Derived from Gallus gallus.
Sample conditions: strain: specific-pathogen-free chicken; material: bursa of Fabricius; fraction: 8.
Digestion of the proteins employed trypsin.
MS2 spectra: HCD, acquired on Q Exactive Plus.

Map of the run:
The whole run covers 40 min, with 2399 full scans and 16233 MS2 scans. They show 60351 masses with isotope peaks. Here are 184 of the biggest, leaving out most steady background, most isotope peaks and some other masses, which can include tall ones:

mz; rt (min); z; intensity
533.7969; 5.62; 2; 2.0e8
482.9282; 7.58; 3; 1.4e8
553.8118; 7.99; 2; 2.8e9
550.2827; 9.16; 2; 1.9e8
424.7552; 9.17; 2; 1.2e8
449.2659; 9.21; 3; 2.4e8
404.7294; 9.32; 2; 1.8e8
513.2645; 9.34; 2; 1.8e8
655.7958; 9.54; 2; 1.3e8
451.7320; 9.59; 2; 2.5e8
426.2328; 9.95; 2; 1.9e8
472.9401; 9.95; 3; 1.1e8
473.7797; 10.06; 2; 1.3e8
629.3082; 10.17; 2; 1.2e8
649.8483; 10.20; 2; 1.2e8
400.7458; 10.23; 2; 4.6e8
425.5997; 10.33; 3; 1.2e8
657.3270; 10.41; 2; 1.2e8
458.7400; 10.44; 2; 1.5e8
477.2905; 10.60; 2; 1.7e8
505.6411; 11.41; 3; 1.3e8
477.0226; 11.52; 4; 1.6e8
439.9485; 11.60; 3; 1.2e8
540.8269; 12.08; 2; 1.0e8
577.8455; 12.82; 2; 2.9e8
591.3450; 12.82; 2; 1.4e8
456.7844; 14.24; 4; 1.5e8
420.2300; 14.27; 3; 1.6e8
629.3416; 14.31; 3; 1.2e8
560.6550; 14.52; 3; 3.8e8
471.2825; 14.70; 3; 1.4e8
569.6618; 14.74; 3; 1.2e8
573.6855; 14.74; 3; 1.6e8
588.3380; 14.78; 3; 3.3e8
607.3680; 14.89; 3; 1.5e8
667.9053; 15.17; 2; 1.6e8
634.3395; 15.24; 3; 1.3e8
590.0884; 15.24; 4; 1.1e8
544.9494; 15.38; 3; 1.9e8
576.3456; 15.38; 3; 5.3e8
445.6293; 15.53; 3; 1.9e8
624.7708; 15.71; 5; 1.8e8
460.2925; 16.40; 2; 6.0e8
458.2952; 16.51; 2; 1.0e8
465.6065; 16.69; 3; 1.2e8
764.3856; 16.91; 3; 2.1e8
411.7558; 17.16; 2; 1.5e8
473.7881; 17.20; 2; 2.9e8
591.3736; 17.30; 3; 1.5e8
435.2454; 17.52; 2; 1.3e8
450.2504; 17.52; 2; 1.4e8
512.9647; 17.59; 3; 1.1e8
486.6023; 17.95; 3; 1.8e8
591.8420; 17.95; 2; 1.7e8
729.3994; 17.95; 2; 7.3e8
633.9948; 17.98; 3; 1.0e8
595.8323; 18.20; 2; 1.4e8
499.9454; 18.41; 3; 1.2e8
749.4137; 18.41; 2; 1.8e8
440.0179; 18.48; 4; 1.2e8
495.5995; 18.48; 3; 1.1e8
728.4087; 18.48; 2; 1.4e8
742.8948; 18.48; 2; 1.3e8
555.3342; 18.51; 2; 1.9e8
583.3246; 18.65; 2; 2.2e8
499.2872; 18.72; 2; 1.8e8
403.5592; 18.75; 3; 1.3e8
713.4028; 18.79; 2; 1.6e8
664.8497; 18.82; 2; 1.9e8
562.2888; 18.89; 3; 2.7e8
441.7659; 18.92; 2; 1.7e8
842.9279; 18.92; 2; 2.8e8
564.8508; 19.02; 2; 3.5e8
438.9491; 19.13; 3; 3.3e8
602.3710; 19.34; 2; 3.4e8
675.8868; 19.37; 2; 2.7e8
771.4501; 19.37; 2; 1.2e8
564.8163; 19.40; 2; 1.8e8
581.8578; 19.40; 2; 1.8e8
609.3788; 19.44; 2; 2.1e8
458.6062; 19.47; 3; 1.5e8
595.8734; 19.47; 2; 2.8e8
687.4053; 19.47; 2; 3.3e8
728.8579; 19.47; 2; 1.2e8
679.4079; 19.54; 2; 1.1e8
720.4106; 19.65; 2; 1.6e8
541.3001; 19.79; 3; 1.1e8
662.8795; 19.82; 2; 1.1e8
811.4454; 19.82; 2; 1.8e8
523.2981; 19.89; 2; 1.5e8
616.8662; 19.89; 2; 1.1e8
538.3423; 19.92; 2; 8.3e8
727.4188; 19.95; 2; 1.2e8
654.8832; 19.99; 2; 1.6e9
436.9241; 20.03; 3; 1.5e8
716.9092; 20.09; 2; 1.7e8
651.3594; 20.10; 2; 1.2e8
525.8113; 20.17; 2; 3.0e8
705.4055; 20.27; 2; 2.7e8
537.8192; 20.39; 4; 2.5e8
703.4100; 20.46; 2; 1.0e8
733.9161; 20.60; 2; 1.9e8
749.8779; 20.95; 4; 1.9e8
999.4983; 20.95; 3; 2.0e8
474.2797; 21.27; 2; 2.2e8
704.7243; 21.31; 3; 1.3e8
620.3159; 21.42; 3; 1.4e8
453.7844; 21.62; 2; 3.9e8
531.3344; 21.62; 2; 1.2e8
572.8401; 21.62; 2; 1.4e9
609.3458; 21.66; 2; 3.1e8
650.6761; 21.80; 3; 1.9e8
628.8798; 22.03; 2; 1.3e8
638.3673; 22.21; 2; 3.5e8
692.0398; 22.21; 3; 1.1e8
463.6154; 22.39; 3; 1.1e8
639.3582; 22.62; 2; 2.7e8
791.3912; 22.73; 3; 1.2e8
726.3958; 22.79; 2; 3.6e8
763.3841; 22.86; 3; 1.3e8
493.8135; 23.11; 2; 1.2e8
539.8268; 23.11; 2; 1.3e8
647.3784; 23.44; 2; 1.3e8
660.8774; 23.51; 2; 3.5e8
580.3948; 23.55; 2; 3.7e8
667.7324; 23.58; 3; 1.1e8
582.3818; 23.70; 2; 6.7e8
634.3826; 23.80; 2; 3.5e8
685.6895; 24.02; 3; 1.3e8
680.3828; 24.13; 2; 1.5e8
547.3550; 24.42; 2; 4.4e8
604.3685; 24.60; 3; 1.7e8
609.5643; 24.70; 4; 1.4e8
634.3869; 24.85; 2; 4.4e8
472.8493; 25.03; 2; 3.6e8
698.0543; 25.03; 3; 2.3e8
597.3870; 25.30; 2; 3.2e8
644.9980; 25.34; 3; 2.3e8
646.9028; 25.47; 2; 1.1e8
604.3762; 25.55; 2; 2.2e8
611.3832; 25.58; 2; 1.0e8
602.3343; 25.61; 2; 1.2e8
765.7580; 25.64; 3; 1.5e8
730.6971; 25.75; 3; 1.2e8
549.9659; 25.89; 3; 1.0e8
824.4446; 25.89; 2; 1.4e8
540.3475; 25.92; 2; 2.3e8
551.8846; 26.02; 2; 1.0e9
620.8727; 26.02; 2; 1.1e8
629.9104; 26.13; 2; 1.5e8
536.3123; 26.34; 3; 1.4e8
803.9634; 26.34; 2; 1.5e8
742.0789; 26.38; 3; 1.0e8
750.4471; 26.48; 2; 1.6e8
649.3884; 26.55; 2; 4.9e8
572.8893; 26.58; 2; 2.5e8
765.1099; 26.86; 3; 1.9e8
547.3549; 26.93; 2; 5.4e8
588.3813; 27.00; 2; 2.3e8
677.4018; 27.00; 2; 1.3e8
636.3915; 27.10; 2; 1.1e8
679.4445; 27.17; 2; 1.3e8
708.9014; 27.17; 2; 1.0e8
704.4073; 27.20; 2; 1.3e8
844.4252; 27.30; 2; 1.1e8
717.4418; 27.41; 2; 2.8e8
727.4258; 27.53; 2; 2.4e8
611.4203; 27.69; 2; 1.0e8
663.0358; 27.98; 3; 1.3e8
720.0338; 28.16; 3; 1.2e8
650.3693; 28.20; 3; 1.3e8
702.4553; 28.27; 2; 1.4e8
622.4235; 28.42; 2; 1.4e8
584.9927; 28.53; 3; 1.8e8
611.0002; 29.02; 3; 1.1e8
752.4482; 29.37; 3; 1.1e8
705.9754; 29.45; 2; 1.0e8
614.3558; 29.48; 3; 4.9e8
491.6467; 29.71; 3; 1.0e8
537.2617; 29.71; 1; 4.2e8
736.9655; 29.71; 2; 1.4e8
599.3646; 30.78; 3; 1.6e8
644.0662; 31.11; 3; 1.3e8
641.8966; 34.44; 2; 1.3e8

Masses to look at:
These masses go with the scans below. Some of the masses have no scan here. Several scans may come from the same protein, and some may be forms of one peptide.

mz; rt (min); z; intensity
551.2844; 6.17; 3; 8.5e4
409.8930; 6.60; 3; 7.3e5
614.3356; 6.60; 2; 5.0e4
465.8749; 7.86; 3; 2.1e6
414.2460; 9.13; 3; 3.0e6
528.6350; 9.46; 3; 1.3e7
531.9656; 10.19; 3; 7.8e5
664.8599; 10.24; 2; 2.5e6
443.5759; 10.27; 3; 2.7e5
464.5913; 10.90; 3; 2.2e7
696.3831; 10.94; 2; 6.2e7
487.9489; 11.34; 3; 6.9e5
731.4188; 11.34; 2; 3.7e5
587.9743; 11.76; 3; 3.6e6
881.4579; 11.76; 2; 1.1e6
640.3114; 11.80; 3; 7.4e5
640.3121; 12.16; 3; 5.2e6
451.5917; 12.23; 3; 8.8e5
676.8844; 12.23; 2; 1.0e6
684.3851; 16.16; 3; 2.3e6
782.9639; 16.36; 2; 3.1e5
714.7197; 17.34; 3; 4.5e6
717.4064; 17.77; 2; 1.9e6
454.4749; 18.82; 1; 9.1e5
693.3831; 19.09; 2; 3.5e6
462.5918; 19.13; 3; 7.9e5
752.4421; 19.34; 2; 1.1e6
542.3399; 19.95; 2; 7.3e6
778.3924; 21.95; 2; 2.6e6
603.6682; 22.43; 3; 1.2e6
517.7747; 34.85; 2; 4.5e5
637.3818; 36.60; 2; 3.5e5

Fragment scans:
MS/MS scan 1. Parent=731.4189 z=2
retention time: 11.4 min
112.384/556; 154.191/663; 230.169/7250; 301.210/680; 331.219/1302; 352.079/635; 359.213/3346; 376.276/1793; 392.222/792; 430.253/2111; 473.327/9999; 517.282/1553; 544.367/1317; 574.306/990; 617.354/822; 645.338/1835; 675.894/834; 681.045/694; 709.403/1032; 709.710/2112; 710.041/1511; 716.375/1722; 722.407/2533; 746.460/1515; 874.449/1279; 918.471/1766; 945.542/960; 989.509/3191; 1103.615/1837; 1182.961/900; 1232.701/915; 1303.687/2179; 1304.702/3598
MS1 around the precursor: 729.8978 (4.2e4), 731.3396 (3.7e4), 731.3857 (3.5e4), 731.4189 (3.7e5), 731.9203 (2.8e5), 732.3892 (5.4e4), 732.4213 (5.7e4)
Potential peptides:
1. (+229.16)-EASGAATTAPK(+229.16), probability 99%
Peaks accounted for: 376.276 y(1) +K(+229.16) | 473.327 y(2) +P | 544.367 y(3) +A | 746.460 y(5) +TT | 945.542 y(8) +GAA | 1103.615 y(10) +AS | 359.213 b(1) +(+229.16)-E | 430.253 b(2) +A | 517.282 b(3) +S | 574.306 b(4) +G | 645.338 b(5) +A | 716.375 b(6) +A | 918.471 b(8) +TT | 989.509 b(9) +A | 331.219 a(1) | 722.407 p-H2O++ | 230.169 tag ion

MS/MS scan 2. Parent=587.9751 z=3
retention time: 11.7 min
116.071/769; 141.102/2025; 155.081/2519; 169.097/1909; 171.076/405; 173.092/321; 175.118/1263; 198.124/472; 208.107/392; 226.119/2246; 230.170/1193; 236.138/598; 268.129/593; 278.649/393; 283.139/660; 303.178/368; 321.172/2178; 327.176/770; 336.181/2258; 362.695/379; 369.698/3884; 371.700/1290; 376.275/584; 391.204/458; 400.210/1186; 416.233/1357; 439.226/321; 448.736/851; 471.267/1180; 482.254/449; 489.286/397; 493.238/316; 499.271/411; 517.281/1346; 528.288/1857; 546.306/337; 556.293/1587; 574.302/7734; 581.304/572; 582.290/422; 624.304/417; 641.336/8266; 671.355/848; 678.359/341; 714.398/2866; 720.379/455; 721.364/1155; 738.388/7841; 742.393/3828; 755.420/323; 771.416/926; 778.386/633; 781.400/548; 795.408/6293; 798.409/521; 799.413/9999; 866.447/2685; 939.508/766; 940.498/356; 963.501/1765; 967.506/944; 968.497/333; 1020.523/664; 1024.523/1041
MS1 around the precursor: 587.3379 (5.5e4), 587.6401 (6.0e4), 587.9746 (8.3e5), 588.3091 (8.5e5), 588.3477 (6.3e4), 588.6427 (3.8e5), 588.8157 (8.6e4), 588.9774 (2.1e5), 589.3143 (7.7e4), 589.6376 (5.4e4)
Potential peptides:
1. (+229.16)-GETGPAGPAGPP(+15.99)GPAGAR, probability 90%
Peaks accounted for: 175.118 y(1) +R | 303.178 y(3) +GA | 471.267 y(5) +PA | 236.138 y(5)++ | 528.288 y(6) +G | 641.336 y(7) +P(+15.99) | 321.172 y(7)++ | 738.388 y(8) +P | 369.698 y(8)++ | 795.408 y(9) +G | 866.447 y(10) +A | 963.501 y(11) +P | 482.254 y(11)++ | 1020.523 y(12) +G | 416.233 b(2) +(+229.16)-GE | 517.281 b(3) +T | 574.302 b(4) +G | 671.355 b(5) +P | 742.393 b(6) +A | 799.413 b(7) +G | 967.506 b(9) +PA | 1024.523 b(10) +G | 624.304 y(7)-NH3 | 721.364 y(8)-NH3 | 778.386 y(9)-NH3 | 499.271 b(3)-H2O | 556.293 b(4)-H2O | 781.400 b(7)-H2O | 489.286 a(3) | 546.306 a(4) | 714.398 a(6) | 771.416 a(7) | 939.508 a(9) | 141.102 internal PA-CO | 155.081 internal GP | 169.097 internal PA | 171.076 internal P(+15.99)G | 226.119 internal GPA | 268.129 internal GPP(+15.99) | 283.139 internal GPAG | 493.238 internal PAGPP(+15.99)G | 230.170 tag ion

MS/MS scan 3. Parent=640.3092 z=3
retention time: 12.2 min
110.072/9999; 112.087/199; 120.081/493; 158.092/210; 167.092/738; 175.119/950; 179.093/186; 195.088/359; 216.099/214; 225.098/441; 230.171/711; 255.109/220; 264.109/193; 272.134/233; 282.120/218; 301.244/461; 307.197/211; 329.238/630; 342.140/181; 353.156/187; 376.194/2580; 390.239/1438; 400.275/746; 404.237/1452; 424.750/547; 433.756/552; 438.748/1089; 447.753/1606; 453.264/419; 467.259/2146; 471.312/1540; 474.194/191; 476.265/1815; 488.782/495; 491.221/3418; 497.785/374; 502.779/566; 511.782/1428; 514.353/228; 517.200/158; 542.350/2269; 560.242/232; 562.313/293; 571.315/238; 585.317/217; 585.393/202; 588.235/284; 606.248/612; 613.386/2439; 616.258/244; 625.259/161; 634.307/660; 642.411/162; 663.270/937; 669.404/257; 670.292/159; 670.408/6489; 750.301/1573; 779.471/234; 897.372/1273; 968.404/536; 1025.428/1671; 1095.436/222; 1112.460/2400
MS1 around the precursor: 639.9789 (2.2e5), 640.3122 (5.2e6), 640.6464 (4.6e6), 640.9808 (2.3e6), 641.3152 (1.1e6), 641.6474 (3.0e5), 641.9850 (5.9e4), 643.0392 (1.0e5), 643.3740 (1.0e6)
Potential peptides:
1. (+229.16)-VAAAAGHSGAFSGN(+0.98)DSNR, probability 99%
Peaks accounted for: 175.119 y(1) +R | 376.194 y(3) +SN | 491.221 y(4) +D | 606.248 y(5) +N(+0.98) | 663.270 y(6) +G | 750.301 y(7) +S | 897.372 y(8) +F | 968.404 y(9) +A | 1025.428 y(10) +G | 1112.460 y(11) +S | 625.259 y(12)++ +H | 329.238 b(1) +(+229.16)-V | 400.275 b(2) +A | 471.312 b(3) +A | 542.350 b(4) +A | 613.386 b(5) +A | 670.408 b(6) +G | 404.237 b(7)++ +H | 447.753 b(8)++ +S | 476.265 b(9)++ +G | 511.782 b(10)++ +A | 585.317 b(11)++ +F | 158.092 y(1)-NH3 | 272.134 y(2)-NH3 | 474.194 y(4)-NH3 | 588.235 y(5)-H2O | 1095.436 y(11)-NH3 | 616.258 y(12)-H2O++ | 438.748 b(8)-H2O++ | 467.259 b(9)-H2O++ | 502.779 b(10)-H2O++ | 301.244 a(1) | 514.353 a(4) | 585.393 a(5) | 642.411 a(6) | 634.307 p-H2O+++ | 167.092 internal GH-CO | 195.088 internal GH | 216.099 internal SGA | 225.098 internal HS | 264.109 internal GHS-H2O | 282.120 internal GHS | 353.156 internal AGHS | 110.072 H immonium | 112.087 R-NH3 immonium | 120.081 F immonium | 230.171 tag ion

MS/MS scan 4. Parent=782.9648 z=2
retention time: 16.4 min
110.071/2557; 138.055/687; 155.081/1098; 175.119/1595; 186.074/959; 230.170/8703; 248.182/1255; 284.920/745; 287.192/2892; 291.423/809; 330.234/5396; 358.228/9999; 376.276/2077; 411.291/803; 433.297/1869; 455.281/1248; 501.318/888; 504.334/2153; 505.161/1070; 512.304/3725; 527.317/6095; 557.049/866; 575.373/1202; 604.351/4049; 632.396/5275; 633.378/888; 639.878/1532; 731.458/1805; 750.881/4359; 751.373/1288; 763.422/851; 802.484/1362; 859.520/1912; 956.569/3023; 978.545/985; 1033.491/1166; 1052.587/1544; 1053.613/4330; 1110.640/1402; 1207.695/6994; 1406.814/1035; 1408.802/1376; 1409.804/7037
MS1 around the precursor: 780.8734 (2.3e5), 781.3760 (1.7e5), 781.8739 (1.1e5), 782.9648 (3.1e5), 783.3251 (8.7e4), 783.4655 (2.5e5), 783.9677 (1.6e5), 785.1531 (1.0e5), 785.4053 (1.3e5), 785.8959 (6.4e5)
Potential peptides:
1. (+229.16)-GAPGPPGAVGAAGK(+229.16), probability 99%
Peaks accounted for: 376.276 y(1) +K(+229.16) | 433.297 y(2) +G | 504.334 y(3) +A | 575.373 y(4) +A | 632.396 y(5) +G | 731.458 y(6) +V | 802.484 y(7) +A | 859.520 y(8) +G | 956.569 y(9) +P | 1053.613 y(10) +P | 527.317 y(10)++ | 1110.640 y(11) +G | 1207.695 y(12) +P | 604.351 y(12)++ | 639.878 y(13)++ +A | 287.192 b(1) +(+229.16)-G | 358.228 b(2) +A | 455.281 b(3) +P | 512.304 b(4) +G | 763.422 b(7) +PPG | 330.234 a(2) | 155.081 internal PG | 230.170 tag ion

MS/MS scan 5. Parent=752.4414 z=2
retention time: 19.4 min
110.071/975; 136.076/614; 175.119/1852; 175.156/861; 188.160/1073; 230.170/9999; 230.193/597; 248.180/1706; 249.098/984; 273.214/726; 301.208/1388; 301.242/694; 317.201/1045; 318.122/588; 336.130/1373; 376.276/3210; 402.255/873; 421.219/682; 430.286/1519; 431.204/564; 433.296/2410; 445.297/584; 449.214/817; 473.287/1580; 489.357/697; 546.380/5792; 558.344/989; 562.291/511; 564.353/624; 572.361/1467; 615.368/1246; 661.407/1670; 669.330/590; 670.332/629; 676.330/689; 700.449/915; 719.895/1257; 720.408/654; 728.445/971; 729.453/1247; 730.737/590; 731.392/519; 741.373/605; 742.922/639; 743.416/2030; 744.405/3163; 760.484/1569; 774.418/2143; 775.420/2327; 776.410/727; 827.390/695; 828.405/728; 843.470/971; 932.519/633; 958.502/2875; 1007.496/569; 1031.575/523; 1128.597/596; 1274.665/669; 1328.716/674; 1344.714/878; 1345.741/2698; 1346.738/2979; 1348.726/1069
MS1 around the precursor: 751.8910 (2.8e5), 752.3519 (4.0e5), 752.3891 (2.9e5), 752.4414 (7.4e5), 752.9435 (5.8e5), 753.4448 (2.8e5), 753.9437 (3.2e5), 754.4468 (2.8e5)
Potential peptides:
1. (+229.16)-ATAVGDVN(+0.98)GLK(+229.16), probability 99%
Peaks accounted for: 376.276 y(1) +K(+229.16) | 489.357 y(2) +L | 546.380 y(3) +G | 661.407 y(4) +N(+0.98) | 760.484 y(5) +V | 932.519 y(7) +GD | 1031.575 y(8) +V | 301.208 b(1) +(+229.16)-A | 402.255 b(2) +T | 473.287 b(3) +A | 572.361 b(4) +V | 744.405 b(6) +GD | 843.470 b(7) +V | 958.502 b(8) +N(+0.98) | 1128.597 b(10) +GL | 273.214 a(1) | 445.297 a(3) | 230.170 tag ion

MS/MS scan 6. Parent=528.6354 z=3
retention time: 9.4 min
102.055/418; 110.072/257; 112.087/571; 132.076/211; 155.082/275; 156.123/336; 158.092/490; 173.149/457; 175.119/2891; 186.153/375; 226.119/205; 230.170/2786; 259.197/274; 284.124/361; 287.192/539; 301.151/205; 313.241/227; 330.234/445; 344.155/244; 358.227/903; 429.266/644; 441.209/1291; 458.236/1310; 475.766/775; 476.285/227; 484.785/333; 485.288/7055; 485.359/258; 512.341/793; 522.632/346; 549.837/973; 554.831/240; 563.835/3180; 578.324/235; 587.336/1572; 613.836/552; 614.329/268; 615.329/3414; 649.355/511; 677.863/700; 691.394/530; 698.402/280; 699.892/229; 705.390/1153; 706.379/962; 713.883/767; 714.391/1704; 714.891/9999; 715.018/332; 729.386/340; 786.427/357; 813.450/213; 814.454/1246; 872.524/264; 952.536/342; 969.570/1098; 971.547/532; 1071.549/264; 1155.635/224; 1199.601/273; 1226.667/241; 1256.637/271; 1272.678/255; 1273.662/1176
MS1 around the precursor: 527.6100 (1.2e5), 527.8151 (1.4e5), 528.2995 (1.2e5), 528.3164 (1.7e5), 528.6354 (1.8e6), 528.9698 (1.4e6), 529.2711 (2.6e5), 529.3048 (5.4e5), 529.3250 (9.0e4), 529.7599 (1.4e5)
Potential peptides:
1. (+229.16)-GAAGEPGK(+229.16)PGER, probability 99%
Peaks accounted for: 175.119 y(1) +R | 458.236 y(4) +PGE | 872.524 y(6) +GK(+229.16) | 969.570 y(7) +P | 485.288 y(7)++ | 1155.635 y(9) +GE | 578.324 y(9)++ | 1226.667 y(10) +A | 613.836 y(10)++ | 649.355 y(11)++ +A | 287.192 b(1) +(+229.16)-G | 358.227 b(2) +A | 429.266 b(3) +A | 615.329 b(5) +GE | 563.835 b(8)++ +PGK(+229.16) | 705.390 b(11)++ +PGE | 158.092 y(1)-NH3 | 344.155 y(3)-NH3 | 441.209 y(4)-NH3 | 952.536 y(7)-NH3 | 476.285 y(7)-H2O++ | 554.831 b(8)-H2O++ | 259.197 a(1) | 330.234 a(2) | 587.336 a(5) | 522.632 p-H2O+++ | 155.082 internal PG | 284.124 internal GEP | 512.341 internal PGK(+229.16) | 102.055 E immonium | 112.087 R-NH3 immonium | 230.170 tag ion

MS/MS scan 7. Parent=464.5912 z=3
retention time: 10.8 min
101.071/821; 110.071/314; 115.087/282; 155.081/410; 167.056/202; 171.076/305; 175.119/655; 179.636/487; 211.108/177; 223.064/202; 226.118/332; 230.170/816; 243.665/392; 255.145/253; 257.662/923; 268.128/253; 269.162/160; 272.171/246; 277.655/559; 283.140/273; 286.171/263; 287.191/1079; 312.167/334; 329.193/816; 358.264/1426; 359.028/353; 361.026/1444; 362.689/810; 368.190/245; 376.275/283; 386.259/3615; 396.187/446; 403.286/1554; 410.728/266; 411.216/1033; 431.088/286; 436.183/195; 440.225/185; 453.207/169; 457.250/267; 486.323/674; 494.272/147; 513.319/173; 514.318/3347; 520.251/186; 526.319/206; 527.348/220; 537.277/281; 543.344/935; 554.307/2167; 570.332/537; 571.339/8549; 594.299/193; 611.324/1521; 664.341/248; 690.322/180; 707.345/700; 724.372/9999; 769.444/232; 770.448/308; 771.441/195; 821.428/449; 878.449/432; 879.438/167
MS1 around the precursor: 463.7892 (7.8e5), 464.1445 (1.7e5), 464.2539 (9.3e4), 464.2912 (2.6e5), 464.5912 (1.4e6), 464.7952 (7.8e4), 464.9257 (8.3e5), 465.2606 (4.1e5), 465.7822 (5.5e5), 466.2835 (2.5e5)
Potential peptides:
1. (+229.16)-GVQGPP(+15.99)GPQGPR, probability 90%
Peaks accounted for: 175.119 y(1) +R | 272.171 y(2) +P | 329.193 y(3) +G | 457.250 y(4) +Q | 554.307 y(5) +P | 277.655 y(5)++ | 611.324 y(6) +G | 724.372 y(7) +P(+15.99) | 362.689 y(7)++ | 821.428 y(8) +P | 411.216 y(8)++ | 878.449 y(9) +G | 287.191 b(1) +(+229.16)-G | 386.259 b(2) +V | 514.318 b(3) +Q | 571.339 b(4) +G | 255.145 y(2)-NH3 | 312.167 y(3)-NH3 | 440.225 y(4)-NH3 | 537.277 y(5)-NH3 | 594.299 y(6)-NH3 | 707.345 y(7)-NH3 | 358.264 a(2) | 486.323 a(3) | 543.344 a(4) | 155.081 internal GP | 171.076 internal P(+15.99)G | 211.108 internal PP(+15.99) | 226.118 internal PQ | 268.128 internal GPP(+15.99) | 283.140 internal QGP | 396.187 internal QGPP(+15.99) | 453.207 internal P(+15.99)GPQG | 101.071 Q immonium | 230.170 tag ion

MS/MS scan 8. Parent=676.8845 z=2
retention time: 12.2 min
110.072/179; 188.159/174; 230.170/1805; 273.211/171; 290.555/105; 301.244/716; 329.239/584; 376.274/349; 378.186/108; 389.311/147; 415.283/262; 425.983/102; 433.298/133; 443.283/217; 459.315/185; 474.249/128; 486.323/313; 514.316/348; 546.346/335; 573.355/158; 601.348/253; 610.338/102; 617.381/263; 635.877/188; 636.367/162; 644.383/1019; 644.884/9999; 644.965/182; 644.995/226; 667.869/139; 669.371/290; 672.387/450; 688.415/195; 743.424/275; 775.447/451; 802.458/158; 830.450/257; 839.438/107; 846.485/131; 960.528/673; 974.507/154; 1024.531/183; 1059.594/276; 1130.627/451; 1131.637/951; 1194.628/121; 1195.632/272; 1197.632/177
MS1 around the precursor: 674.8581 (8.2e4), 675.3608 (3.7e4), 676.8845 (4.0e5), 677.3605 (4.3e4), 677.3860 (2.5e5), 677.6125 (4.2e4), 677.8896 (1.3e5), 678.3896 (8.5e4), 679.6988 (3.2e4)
Potential peptides:
1. (+229.16)-VNASAASM(+15.99)K(+229.16), probability 99%
Peaks accounted for: 376.274 y(1) +K(+229.16) | 610.338 y(3) +SM(+15.99) | 839.438 y(6) +SAA | 1024.531 y(8) +NA | 329.239 b(1) +(+229.16)-V | 443.283 b(2) +N | 514.316 b(3) +A | 601.348 b(4) +S | 672.387 b(5) +A | 743.424 b(6) +A | 830.450 b(7) +S | 546.346 y(3)-CH4SO | 617.381 y(4)-CH4SO | 688.415 y(5)-CH4SO | 775.447 y(6)-CH4SO | 846.485 y(7)-CH4SO | 960.528 y(8)-CH4SO | 301.244 a(1) | 415.283 a(2) | 486.323 a(3) | 573.355 a(4) | 802.458 a(7) | 644.884 p-CH4SO++ | 667.869 p-H2O++ | 230.170 tag ion

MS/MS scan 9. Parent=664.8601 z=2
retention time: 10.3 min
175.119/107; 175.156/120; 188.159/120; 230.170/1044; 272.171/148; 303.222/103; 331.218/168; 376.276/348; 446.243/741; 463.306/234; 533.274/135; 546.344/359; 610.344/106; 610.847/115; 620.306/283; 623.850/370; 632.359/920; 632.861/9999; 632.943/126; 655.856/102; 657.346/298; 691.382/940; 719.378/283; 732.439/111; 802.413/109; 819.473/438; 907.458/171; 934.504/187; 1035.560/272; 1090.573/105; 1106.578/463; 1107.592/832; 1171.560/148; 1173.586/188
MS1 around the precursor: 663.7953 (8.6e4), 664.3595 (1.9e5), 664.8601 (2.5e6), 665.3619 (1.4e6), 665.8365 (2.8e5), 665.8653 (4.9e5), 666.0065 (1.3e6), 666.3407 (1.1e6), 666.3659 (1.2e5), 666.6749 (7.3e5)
Potential peptides:
1. (+229.16)-TDSSVM(+15.99)SK(+229.16), probability 90%
Peaks accounted for: 376.276 y(1) +K(+229.16) | 463.306 y(2) +S | 610.344 y(3) +M(+15.99) | 331.218 b(1) +(+229.16)-T | 446.243 b(2) +D | 533.274 b(3) +S | 620.306 b(4) +S | 719.378 b(5) +V | 546.344 y(3)-CH4SO | 732.439 y(5)-CH4SO | 819.473 y(6)-CH4SO | 934.504 y(7)-CH4SO | 802.413 b(6)-CH4SO | 303.222 a(1) | 691.382 a(5) | 632.861 p-CH4SO++ | 655.856 p-H2O++ | 230.170 tag ion

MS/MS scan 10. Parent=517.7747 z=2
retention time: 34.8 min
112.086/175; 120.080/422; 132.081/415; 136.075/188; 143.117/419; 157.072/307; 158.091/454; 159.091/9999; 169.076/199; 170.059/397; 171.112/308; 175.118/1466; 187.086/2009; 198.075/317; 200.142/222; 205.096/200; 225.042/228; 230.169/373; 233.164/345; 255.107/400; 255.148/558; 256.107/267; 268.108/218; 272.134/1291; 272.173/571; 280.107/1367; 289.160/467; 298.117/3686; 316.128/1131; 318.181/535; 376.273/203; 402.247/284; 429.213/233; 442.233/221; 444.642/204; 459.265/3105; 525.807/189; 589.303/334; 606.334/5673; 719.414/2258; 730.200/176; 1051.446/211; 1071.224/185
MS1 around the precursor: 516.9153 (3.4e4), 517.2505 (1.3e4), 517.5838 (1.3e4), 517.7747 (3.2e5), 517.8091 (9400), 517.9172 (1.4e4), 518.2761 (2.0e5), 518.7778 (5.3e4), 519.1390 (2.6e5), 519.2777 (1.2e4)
Potential peptides:
1. (+42.01)-SWLFGINR, probability 99%
Peaks accounted for: 175.118 y(1) +R | 289.160 y(2) +N | 402.247 y(3) +I | 459.265 y(4) +G | 606.334 y(5) +F | 719.414 y(6) +L | 316.128 b(2) +(+42.01)-SW | 429.213 b(3) +L | 158.091 y(1)-NH3 | 272.134 y(2)-NH3 | 589.303 y(5)-NH3 | 298.117 b(2)-H2O | 143.117 internal GI-CO | 171.112 internal GI | 205.096 internal FG | 318.181 internal LFG | 112.086 R-NH3 immonium | 120.080 F immonium | 159.091 W immonium

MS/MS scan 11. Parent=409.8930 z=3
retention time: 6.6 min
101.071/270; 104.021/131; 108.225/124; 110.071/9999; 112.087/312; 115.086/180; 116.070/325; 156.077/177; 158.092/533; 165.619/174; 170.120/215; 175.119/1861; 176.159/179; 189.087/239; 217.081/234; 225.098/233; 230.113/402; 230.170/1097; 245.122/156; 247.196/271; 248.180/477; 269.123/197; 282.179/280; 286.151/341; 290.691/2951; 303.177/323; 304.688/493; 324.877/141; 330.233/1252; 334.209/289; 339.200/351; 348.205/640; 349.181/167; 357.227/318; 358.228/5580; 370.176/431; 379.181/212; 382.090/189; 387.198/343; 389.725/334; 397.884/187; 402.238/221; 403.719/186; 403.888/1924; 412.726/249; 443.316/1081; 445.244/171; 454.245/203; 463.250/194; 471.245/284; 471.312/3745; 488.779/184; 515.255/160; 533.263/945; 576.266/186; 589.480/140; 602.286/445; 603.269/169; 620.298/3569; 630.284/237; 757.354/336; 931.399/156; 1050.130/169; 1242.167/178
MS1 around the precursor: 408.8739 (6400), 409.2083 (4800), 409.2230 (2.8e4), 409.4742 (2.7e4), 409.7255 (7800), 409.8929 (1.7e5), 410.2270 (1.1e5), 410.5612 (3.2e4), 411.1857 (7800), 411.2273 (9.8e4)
Potential peptides:
1. (+229.16)-QLHSETQR, probability 99%
Peaks accounted for: 175.119 y(1) +R | 303.177 y(2) +Q | 533.263 y(4) +ET | 620.298 y(5) +S | 757.354 y(6) +H | 379.181 y(6)++ | 358.228 b(1) +(+229.16)-Q | 471.312 b(2) +L | 304.688 b(3)++ +H | 348.205 b(4)++ +S | 412.726 b(5)++ +E | 463.250 b(6)++ +T | 158.092 y(1)-NH3 | 286.151 y(2)-NH3 | 387.198 y(3)-NH3 | 515.255 y(4)-H2O | 602.286 y(5)-H2O | 603.269 y(5)-NH3 | 370.176 y(6)-H2O++ | 339.200 b(4)-H2O++ | 403.719 b(5)-H2O++ | 454.245 b(6)-H2O++ | 330.233 a(1) | 443.316 a(2) | 403.888 p-H2O+++ | 189.087 internal SE-CO | 217.081 internal SE | 225.098 internal HS | 230.113 internal TQ | 101.071 Q immonium | 110.071 H immonium | 112.087 R-NH3 immonium | 230.170 tag ion

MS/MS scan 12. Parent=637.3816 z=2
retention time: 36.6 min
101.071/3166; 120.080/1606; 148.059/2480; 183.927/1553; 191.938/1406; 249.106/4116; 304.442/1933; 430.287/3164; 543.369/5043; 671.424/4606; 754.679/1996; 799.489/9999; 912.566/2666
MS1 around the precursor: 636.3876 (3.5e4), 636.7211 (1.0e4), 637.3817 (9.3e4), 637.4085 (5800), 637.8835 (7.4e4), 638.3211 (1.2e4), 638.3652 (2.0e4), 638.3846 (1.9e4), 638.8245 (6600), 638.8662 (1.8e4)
Potential peptides:
1. (+229.16)-SLLQQLLTE, probability 99%
Peaks accounted for: 148.059 y(1) +E | 249.106 y(2) +T | 430.287 b(2) +(+229.16)-SL | 543.369 b(3) +L | 671.424 b(4) +Q | 799.489 b(5) +Q | 912.566 b(6) +L | 101.071 Q immonium

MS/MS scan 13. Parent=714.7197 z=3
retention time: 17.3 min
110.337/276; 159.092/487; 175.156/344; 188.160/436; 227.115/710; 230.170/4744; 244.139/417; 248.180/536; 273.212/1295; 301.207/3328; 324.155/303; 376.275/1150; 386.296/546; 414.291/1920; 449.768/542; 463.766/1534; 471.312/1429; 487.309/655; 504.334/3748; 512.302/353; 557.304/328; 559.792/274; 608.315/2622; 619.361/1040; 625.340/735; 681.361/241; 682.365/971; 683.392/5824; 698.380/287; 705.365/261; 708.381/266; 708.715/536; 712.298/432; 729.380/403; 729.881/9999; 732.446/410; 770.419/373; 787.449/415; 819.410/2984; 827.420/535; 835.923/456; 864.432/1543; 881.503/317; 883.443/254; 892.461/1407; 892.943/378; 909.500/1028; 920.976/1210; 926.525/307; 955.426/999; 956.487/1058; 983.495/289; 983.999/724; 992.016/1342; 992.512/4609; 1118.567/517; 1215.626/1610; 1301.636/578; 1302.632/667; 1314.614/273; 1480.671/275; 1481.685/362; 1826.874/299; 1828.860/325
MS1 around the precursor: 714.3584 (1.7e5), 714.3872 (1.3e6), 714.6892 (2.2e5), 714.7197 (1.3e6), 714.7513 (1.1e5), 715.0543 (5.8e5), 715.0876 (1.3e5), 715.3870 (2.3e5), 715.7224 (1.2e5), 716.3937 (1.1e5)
Potential peptides:
1. (+229.16)-ALGPDSRPPEC(+57.02)IDQK(+229.16) at M+1, probability 99%
Peaks accounted for: 376.275 y(1) +K(+229.16) | 504.334 y(2) +Q | 619.361 y(3) +D | 732.446 y(4) +I | 1118.567 y(7) +PEC(+57.02) | 559.792 y(7)++ | 1215.626 y(8) +P | 608.315 y(8)++ | 729.881 y(10)++ +SR | 835.923 y(12)++ +PD | 864.432 y(13)++ +G | 920.976 y(14)++ +L | 301.207 b(1) +(+229.16)-A | 414.291 b(2) +L | 471.312 b(3) +G | 683.392 b(5) +PD | 770.419 b(6) +S | 926.525 b(7) +R | 463.766 b(7)++ | 625.340 b(10)++ +PPE | 819.410 b(13)++ +C(+57.02)ID | 883.443 b(14)++ +Q | 487.309 y(2)-NH3 | 909.500 b(7)-NH3 | 273.212 a(1) | 386.296 a(2) | 708.381 p-H2O+++ | 708.715 p-NH3+++ | 244.139 internal SR | 324.155 internal PPE | 712.298 internal PPEC(+57.02)ID | 230.170 tag ion

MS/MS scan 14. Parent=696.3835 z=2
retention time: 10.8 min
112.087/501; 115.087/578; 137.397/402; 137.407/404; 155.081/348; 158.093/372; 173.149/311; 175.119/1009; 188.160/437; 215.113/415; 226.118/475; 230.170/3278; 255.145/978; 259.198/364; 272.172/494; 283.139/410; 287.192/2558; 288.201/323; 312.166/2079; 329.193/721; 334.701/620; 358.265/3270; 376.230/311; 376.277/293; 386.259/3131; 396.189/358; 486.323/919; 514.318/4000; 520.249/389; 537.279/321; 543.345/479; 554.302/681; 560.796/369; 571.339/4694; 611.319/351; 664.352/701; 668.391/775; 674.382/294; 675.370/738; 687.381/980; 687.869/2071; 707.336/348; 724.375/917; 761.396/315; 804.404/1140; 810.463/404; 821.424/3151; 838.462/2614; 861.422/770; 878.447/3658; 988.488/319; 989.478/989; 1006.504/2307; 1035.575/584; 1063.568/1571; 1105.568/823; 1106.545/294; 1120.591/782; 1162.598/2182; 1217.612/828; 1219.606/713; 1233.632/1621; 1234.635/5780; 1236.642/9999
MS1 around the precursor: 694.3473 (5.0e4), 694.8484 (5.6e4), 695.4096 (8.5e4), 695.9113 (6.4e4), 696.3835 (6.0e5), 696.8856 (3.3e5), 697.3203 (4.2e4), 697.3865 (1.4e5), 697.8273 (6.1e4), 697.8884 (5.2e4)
Same neutral mass as scan 7, in a different charge state and at about the same time. The peaks in common include that scan's y(1), y(2), y(3), y(5), y(6), y(7), y(8) and y(9).
Potential peptides:
1. (+229.16)-GVQGPP(+15.99)GPQGPR, probability 90%
Peaks accounted for: 175.119 y(1) +R | 272.172 y(2) +P | 329.193 y(3) +G | 554.302 y(5) +PQ | 611.319 y(6) +G | 724.375 y(7) +P(+15.99) | 821.424 y(8) +P | 878.447 y(9) +G | 1006.504 y(10) +Q | 1105.568 y(11) +V | 287.192 b(1) +(+229.16)-G | 386.259 b(2) +V | 514.318 b(3) +Q | 571.339 b(4) +G | 668.391 b(5) +P | 838.462 b(7) +P(+15.99)G | 1063.568 b(9) +PQ | 1120.591 b(10) +G | 158.093 y(1)-NH3 | 255.145 y(2)-NH3 | 312.166 y(3)-NH3 | 537.279 y(5)-NH3 | 804.404 y(8)-NH3 | 861.422 y(9)-NH3 | 989.478 y(10)-NH3 | 259.198 a(1) | 358.265 a(2) | 486.323 a(3) | 543.345 a(4) | 810.463 a(7) | 1035.575 a(9) | 687.381 p-H2O++ | 687.869 p-NH3++ | 155.081 internal GP | 226.118 internal PQ | 283.139 internal QGP | 396.189 internal QGPP(+15.99) | 112.087 R-NH3 immonium | 230.170 tag ion

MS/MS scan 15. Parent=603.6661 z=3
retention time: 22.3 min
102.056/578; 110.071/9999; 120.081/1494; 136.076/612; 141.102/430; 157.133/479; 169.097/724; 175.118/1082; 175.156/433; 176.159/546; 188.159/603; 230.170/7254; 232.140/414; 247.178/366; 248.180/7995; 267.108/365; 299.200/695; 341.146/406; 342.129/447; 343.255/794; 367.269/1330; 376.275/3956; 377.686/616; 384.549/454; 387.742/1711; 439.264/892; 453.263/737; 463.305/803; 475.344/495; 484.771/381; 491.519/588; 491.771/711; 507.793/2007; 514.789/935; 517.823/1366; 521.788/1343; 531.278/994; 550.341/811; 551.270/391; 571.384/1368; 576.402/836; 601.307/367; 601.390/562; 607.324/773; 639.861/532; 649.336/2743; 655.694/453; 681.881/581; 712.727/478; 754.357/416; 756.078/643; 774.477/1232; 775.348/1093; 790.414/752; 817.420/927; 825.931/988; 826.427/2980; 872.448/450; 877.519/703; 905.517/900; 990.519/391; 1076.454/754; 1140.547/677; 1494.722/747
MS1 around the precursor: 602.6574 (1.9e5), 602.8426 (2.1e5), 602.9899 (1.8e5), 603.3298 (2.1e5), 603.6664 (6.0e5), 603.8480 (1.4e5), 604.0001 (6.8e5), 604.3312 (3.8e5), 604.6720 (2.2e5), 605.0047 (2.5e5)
Potential peptides:
1. (+229.16)-WDEDWDK(+229.16)K(+229.16), probability 40%
2. something unlisted, probability 60%
Peaks accounted for: 376.275 y(1) +K(+229.16) | 367.269 y(2)++ +K(+229.16) | 517.823 y(4)++ +WD | 639.861 y(6)++ +ED | 531.278 b(2) +(+229.16)-WD | 775.348 b(4) +ED | 1076.454 b(6) +WD | 102.056 E immonium | 230.170 tag ion

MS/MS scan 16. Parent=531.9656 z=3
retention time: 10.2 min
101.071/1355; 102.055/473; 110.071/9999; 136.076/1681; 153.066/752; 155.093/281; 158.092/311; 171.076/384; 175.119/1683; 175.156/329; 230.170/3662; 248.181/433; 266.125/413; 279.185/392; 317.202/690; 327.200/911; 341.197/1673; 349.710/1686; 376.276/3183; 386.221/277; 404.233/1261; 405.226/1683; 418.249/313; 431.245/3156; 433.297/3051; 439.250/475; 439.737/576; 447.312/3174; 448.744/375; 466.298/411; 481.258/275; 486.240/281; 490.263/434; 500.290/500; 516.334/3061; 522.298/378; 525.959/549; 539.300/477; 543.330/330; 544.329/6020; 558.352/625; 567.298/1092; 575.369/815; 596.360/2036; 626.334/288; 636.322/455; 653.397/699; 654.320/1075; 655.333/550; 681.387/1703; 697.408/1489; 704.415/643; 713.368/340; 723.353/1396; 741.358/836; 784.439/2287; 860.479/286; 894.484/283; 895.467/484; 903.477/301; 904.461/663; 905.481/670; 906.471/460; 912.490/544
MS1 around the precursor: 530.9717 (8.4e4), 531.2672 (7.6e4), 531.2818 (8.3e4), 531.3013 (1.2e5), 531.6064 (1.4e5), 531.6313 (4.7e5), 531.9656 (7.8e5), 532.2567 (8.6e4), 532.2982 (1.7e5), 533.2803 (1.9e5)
Potential peptides:
1. (+229.16)-SNIHQSTYGK(+229.16) at M+1, probability 99%
Peaks accounted for: 376.276 y(1) +K(+229.16) | 433.297 y(2) +G | 596.360 y(3) +Y | 697.408 y(4) +T | 784.439 y(5) +S | 912.490 y(6) +Q | 317.202 b(1) +(+229.16)-S | 431.245 b(2) +N | 544.329 b(3) +I | 681.387 b(4) +H | 341.197 b(4)++ | 405.226 b(5)++ +Q | 448.744 b(6)++ +S | 894.484 y(6)-H2O | 895.467 y(6)-NH3 | 439.737 b(6)-H2O++ | 490.263 b(7)-H2O++ | 516.334 a(3) | 653.397 a(4) | 525.959 p-NH3+++ | 266.125 internal HQ | 101.071 Q immonium | 110.071 H immonium | 136.076 Y immonium | 230.170 tag ion

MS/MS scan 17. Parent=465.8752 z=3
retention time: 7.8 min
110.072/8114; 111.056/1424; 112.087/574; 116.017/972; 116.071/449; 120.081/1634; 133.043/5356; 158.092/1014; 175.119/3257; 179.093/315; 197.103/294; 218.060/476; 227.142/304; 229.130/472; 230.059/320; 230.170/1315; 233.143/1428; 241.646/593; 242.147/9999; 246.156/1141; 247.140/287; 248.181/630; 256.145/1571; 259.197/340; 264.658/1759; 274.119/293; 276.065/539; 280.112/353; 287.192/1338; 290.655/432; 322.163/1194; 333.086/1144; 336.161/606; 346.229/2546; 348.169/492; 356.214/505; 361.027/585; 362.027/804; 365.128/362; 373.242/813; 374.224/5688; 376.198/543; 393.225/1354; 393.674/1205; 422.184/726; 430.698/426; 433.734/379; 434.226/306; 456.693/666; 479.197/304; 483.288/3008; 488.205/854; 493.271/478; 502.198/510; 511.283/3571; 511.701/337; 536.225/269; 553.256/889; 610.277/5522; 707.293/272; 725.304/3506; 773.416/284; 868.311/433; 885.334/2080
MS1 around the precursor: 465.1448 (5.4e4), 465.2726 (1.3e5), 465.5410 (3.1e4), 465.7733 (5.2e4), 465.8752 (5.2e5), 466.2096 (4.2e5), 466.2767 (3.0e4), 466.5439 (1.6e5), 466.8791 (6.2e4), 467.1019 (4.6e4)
Potential peptides:
1. (+229.16)-GSHC(+57.02)DGC(+57.02)FAR, probability 99%
Peaks accounted for: 175.119 y(1) +R | 246.156 y(2) +A | 393.225 y(3) +F | 553.256 y(4) +C(+57.02) | 610.277 y(5) +G | 725.304 y(6) +D | 885.334 y(7) +C(+57.02) | 511.701 y(8)++ +H | 287.192 b(1) +(+229.16)-G | 374.224 b(2) +S | 511.283 b(3) +H | 256.145 b(3)++ | 336.161 b(4)++ +C(+57.02) | 393.674 b(5)++ +D | 422.184 b(6)++ +G | 502.198 b(7)++ +C(+57.02) | 158.092 y(1)-NH3 | 229.130 y(2)-NH3 | 376.198 y(3)-NH3 | 536.225 y(4)-NH3 | 707.293 y(6)-H2O | 868.311 y(7)-NH3 | 356.214 b(2)-H2O | 493.271 b(3)-H2O | 247.140 b(3)-H2O++ | 259.197 a(1) | 346.229 a(2) | 483.288 a(3) | 218.060 internal GC(+57.02) | 276.065 internal C(+57.02)D | 333.086 internal C(+57.02)DG | 365.128 internal GC(+57.02)F | 110.072 H immonium | 112.087 R-NH3 immonium | 120.081 F immonium | 133.043 C(cam) immonium | 230.170 tag ion

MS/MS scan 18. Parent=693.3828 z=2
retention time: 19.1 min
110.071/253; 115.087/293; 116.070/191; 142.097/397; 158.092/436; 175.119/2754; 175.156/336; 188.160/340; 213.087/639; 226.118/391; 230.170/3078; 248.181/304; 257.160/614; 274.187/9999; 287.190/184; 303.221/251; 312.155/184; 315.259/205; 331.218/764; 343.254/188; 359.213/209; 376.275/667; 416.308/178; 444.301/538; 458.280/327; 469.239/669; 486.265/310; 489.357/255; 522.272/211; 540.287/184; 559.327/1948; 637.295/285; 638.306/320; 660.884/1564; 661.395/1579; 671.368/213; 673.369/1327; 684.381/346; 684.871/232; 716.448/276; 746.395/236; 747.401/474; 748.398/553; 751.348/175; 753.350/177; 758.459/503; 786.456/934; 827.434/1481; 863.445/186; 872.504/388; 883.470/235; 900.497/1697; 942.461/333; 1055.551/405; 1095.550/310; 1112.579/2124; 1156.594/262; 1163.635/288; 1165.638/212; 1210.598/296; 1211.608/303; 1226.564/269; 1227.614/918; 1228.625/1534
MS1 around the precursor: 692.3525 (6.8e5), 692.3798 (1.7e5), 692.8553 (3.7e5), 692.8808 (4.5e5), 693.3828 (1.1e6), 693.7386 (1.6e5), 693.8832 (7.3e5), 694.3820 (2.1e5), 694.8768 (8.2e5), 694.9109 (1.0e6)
Potential peptides:
1. (+229.16)-TLDNLNPDVR, probability 99%
Peaks accounted for: 175.119 y(1) +R | 274.187 y(2) +V | 486.265 y(4) +PD | 827.434 y(7) +NLN | 942.461 y(8) +D | 1055.551 y(9) +L | 331.218 b(1) +(+229.16)-T | 444.301 b(2) +L | 559.327 b(3) +D | 673.369 b(4) +N | 786.456 b(5) +L | 900.497 b(6) +N | 1112.579 b(8) +PD | 158.092 y(1)-NH3 | 257.160 y(2)-NH3 | 469.239 y(4)-NH3 | 883.470 b(6)-NH3 | 1095.550 b(8)-NH3 | 303.221 a(1) | 416.308 a(2) | 758.459 a(5) | 872.504 a(6) | 684.381 p-H2O++ | 684.871 p-NH3++ | 213.087 internal PD | 312.155 internal PDV | 230.170 tag ion

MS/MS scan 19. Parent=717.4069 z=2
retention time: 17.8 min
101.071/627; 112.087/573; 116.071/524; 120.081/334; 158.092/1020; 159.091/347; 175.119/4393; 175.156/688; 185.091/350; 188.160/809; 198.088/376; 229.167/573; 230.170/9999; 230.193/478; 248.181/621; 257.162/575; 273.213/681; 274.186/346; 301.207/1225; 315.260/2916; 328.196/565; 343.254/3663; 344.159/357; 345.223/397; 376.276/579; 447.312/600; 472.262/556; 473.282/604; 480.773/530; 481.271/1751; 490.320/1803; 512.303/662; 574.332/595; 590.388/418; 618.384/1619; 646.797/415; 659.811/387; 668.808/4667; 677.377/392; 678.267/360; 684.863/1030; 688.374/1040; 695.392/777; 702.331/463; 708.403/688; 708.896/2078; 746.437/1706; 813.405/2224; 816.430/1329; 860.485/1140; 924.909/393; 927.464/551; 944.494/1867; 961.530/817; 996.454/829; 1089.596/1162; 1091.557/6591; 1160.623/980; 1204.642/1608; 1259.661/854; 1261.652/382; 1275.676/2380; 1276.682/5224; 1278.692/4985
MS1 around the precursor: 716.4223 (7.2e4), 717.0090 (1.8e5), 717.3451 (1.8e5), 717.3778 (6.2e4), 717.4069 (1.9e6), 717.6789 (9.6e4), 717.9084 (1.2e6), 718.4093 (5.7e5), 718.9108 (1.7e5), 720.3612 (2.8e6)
Potential peptides:
1. (+229.16)-IFQQNTQAVR, probability 99%
Peaks accounted for: 175.119 y(1) +R | 274.186 y(2) +V | 345.223 y(3) +A | 473.282 y(4) +Q | 574.332 y(5) +T | 688.374 y(6) +N | 816.430 y(7) +Q | 944.494 y(8) +Q | 1091.557 y(9) +F | 343.254 b(1) +(+229.16)-I | 490.320 b(2) +F | 618.384 b(3) +Q | 746.437 b(4) +Q | 860.485 b(5) +N | 961.530 b(6) +T | 1089.596 b(7) +Q | 1160.623 b(8) +A | 158.092 y(1)-NH3 | 257.162 y(2)-NH3 | 328.196 y(3)-NH3 | 927.464 y(8)-NH3 | 315.260 a(1) | 590.388 a(3) | 708.403 p-H2O++ | 708.896 p-NH3++ | 344.159 internal QNT | 101.071 Q immonium | 112.087 R-NH3 immonium | 120.081 F immonium | 230.170 tag ion

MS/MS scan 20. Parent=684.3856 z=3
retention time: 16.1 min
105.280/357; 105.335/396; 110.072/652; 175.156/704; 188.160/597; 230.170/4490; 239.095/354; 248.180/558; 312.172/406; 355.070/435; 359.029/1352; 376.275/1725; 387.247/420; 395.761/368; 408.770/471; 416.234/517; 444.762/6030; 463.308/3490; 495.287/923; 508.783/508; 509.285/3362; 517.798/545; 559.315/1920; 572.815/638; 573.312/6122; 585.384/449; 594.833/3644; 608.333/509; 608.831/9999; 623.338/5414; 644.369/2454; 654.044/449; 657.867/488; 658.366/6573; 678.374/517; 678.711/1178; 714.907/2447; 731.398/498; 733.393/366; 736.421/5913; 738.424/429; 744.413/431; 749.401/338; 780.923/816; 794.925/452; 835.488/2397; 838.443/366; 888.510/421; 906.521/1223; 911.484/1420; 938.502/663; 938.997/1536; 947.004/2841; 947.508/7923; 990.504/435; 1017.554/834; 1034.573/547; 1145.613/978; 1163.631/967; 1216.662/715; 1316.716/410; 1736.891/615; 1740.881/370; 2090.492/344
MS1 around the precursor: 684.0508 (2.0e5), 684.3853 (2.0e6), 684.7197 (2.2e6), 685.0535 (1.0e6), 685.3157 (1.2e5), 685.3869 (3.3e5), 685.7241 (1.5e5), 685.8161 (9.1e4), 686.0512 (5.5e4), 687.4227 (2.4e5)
Potential peptides:
1. (+229.16)-GEK(+229.16)DEQAVLC(+57.02)SK(+229.16), probability 99%
Peaks accounted for: 376.275 y(1) +K(+229.16) | 463.308 y(2) +S | 623.338 y(3) +C(+57.02) | 312.172 y(3)++ | 736.421 y(4) +L | 835.488 y(5) +V | 906.521 y(6) +A | 1034.573 y(7) +Q | 517.798 y(7)++ | 1163.631 y(8) +E | 416.234 b(2) +(+229.16)-GE | 387.247 b(3)++ +K(+229.16) | 888.510 b(4) +D | 444.762 b(4)++ | 1017.554 b(5) +E | 509.285 b(5)++ | 1145.613 b(6) +Q | 573.312 b(6)++ | 1216.662 b(7) +A | 608.831 b(7)++ | 658.366 b(8)++ +V | 714.907 b(9)++ +L | 794.925 b(10)++ +C(+57.02) | 838.443 b(11)++ +S | 508.783 y(7)-H2O++ | 678.374 p-H2O+++ | 678.711 p-NH3+++ | 230.170 tag ion

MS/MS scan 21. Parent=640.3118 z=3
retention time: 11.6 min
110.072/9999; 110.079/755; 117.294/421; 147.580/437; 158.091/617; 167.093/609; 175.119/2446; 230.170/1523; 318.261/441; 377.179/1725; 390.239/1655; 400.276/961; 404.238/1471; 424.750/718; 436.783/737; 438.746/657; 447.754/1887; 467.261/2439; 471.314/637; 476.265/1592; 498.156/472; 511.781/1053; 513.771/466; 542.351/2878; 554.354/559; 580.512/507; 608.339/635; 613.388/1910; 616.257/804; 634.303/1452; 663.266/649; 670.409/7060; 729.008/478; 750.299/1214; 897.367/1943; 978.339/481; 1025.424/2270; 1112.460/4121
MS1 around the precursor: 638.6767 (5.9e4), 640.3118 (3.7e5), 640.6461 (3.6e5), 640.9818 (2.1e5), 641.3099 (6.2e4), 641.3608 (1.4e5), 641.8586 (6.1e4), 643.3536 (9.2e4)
Same precursor as scan 3. A modification may sit on another residue here, which would move the fragments between the two sites. Recurring here: scan 3's b(9)++, b(10)++, y(1), y(6), y(7), y(8), y(10) and y(11).
Potential peptides:
1. (+229.16)-VAAAAGHSGAFSGNDSN(+0.98)R, probability 95%
Peaks accounted for: 175.119 y(1) +R | 377.179 y(3) +SN(+0.98) | 663.266 y(6) +GND | 750.299 y(7) +S | 897.367 y(8) +F | 1025.424 y(10) +GA | 1112.460 y(11) +S | 400.276 b(2) +(+229.16)-VA | 471.314 b(3) +A | 542.351 b(4) +A | 613.388 b(5) +A | 670.409 b(6) +G | 404.238 b(7)++ +H | 447.754 b(8)++ +S | 476.265 b(9)++ +G | 511.781 b(10)++ +A | 158.091 y(1)-NH3 | 616.257 y(12)-H2O++ | 438.746 b(8)-H2O++ | 467.261 b(9)-H2O++ | 634.303 p-H2O+++ | 110.072 H immonium | 230.170 tag ion

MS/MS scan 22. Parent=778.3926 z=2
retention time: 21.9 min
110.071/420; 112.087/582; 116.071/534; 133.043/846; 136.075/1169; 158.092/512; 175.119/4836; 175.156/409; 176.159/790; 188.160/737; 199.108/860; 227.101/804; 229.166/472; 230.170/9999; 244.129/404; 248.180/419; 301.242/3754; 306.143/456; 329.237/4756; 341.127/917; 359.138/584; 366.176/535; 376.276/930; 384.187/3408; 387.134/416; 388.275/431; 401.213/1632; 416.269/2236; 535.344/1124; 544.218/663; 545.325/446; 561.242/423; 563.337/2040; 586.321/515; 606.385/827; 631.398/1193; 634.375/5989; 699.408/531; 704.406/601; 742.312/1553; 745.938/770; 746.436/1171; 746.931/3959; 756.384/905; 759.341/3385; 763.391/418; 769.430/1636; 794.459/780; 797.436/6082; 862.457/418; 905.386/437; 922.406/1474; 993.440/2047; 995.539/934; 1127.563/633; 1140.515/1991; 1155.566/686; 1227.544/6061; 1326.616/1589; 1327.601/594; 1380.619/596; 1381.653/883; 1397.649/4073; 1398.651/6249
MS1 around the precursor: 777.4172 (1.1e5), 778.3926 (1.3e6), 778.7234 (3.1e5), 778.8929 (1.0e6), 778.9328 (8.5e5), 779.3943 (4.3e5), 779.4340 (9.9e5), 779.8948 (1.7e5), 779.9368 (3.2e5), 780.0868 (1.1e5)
Potential peptides:
1. (+229.16)-VSFAYPTC(+57.02)PER, probability 99%
Peaks accounted for: 175.119 y(1) +R | 401.213 y(3) +PE | 561.242 y(4) +C(+57.02) | 759.341 y(6) +PT | 922.406 y(7) +Y | 993.440 y(8) +A | 1140.515 y(9) +F | 1227.544 y(10) +S | 329.237 b(1) +(+229.16)-V | 416.269 b(2) +S | 563.337 b(3) +F | 634.375 b(4) +A | 797.436 b(5) +Y | 995.539 b(7) +PT | 1155.566 b(8) +C(+57.02) | 1381.653 b(10) +PE | 158.092 y(1)-NH3 | 384.187 y(3)-NH3 | 544.218 y(4)-NH3 | 742.312 y(6)-NH3 | 905.386 y(7)-NH3 | 545.325 b(3)-H2O | 301.242 a(1) | 388.275 a(2) | 535.344 a(3) | 199.108 internal PT | 227.101 internal PE | 306.143 internal SFA | 341.127 internal PTC(+57.02)-H2O | 359.138 internal PTC(+57.02) | 387.134 internal C(+57.02)PE | 112.087 R-NH3 immonium | 133.043 C(cam) immonium | 136.075 Y immonium | 230.170 tag ion

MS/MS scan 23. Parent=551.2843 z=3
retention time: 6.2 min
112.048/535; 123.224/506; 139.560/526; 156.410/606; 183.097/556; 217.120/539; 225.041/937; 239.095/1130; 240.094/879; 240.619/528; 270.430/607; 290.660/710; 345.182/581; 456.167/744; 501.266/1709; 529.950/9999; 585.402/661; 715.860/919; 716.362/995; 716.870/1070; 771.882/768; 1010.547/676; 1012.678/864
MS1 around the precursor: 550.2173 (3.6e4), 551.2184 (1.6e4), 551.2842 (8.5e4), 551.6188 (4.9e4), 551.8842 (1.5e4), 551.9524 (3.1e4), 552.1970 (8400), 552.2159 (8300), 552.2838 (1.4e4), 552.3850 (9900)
Potential peptides: none found

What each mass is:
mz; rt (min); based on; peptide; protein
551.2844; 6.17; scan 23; unassigned; -
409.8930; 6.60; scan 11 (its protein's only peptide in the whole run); (+229.16)-QLHSETQR; CLSPN (rests on one peptide)
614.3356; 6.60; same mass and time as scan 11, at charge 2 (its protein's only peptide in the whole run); (+229.16)-QLHSETQR; CLSPN (rests on one peptide)
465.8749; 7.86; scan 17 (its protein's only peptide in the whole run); (+229.16)-GSHC(+57.02)DGC(+57.02)FAR; SMYD2 (rests on one peptide)
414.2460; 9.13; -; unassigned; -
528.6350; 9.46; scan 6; (+229.16)-GAAGEPGK(+229.16)PGER; COL1A1
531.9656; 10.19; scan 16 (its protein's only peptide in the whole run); (+229.16)-SNIHQSTYGK(+229.16) at M+1; HIRA (rests on one peptide)
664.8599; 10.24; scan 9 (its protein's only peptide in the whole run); (+229.16)-TDSSVM(+15.99)SK(+229.16); MSP domain-containing protein (Q5ZJJ3) (rests on one peptide)
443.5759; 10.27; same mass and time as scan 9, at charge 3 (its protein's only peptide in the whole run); (+229.16)-TDSSVM(+15.99)SK(+229.16); MSP domain-containing protein (Q5ZJJ3) (rests on one peptide)
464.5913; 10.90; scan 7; (+229.16)-GVQGPP(+15.99)GPQGPR; COL1A1
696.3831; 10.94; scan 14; (+229.16)-GVQGPP(+15.99)GPQGPR; COL1A1
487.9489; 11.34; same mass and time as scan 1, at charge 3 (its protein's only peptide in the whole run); (+229.16)-EASGAATTAPK(+229.16); HIRA (rests on one peptide)
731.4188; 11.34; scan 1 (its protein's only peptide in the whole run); (+229.16)-EASGAATTAPK(+229.16); HIRA (rests on one peptide)
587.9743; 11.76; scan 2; (+229.16)-GETGPAGPAGPP(+15.99)GPAGAR; COL1A1
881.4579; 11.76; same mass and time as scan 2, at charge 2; (+229.16)-GETGPAGPAGPP(+15.99)GPAGAR; COL1A1
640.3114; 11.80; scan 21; (+229.16)-VAAAAGHSGAFSGNDSN(+0.98)R; FAM120C
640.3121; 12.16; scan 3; (+229.16)-VAAAAGHSGAFSGN(+0.98)DSNR; FAM120C
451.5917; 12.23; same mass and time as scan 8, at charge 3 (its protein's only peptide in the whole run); (+229.16)-VNASAASM(+15.99)K(+229.16); FSCN1 (rests on one peptide)
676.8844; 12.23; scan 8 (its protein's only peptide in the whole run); (+229.16)-VNASAASM(+15.99)K(+229.16); FSCN1 (rests on one peptide)
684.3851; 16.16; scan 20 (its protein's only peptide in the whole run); (+229.16)-GEK(+229.16)DEQAVLC(+57.02)SK(+229.16); DSCC1 (rests on one peptide)
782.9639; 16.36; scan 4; (+229.16)-GAPGPPGAVGAAGK(+229.16); COL1A1
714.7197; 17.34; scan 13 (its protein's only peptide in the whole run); (+229.16)-ALGPDSRPPEC(+57.02)IDQK(+229.16) at M+1; GALNT6 (rests on one peptide)
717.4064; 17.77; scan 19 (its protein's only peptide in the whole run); (+229.16)-IFQQNTQAVR; REPS2 protein (Q5ZII0) (rests on one peptide)
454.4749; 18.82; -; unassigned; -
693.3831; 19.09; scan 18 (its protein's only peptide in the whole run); (+229.16)-TLDNLNPDVR; TAF2 (rests on one peptide)
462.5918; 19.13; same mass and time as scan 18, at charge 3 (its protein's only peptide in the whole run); (+229.16)-TLDNLNPDVR; TAF2 (rests on one peptide)
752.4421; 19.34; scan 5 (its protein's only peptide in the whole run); (+229.16)-ATAVGDVN(+0.98)GLK(+229.16); OTUD4 (rests on one peptide)
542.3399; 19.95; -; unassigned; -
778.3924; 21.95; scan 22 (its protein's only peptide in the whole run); (+229.16)-VSFAYPTC(+57.02)PER; Transporter associated with antigen processing 2 (B3GS88) (rests on one peptide)
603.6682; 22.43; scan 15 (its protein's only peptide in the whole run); (+229.16)-WDEDWDK(+229.16)K(+229.16) (only a guess); CLINT1, if the peptide is right (rests on one peptide)
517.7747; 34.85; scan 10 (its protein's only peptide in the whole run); (+42.01)-SWLFGINR; ATAD3B (rests on one peptide)
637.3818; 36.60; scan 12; (+229.16)-SLLQQLLTE; NCOA1

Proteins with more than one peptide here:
- Scans 1 and 16: 2 peptides of Protein HIRA (HIRA, P79987). These scans cover residues 372-381 and 422-432 of its 1019 residues.
- Scans 2, 4, 6, 7 and 14: 4 peptides of Collagen alpha-1(I) chain (COL1A1, P02457). These scans cover residues 576-601, 675-686 and 1056-1073 of its 1453 residues.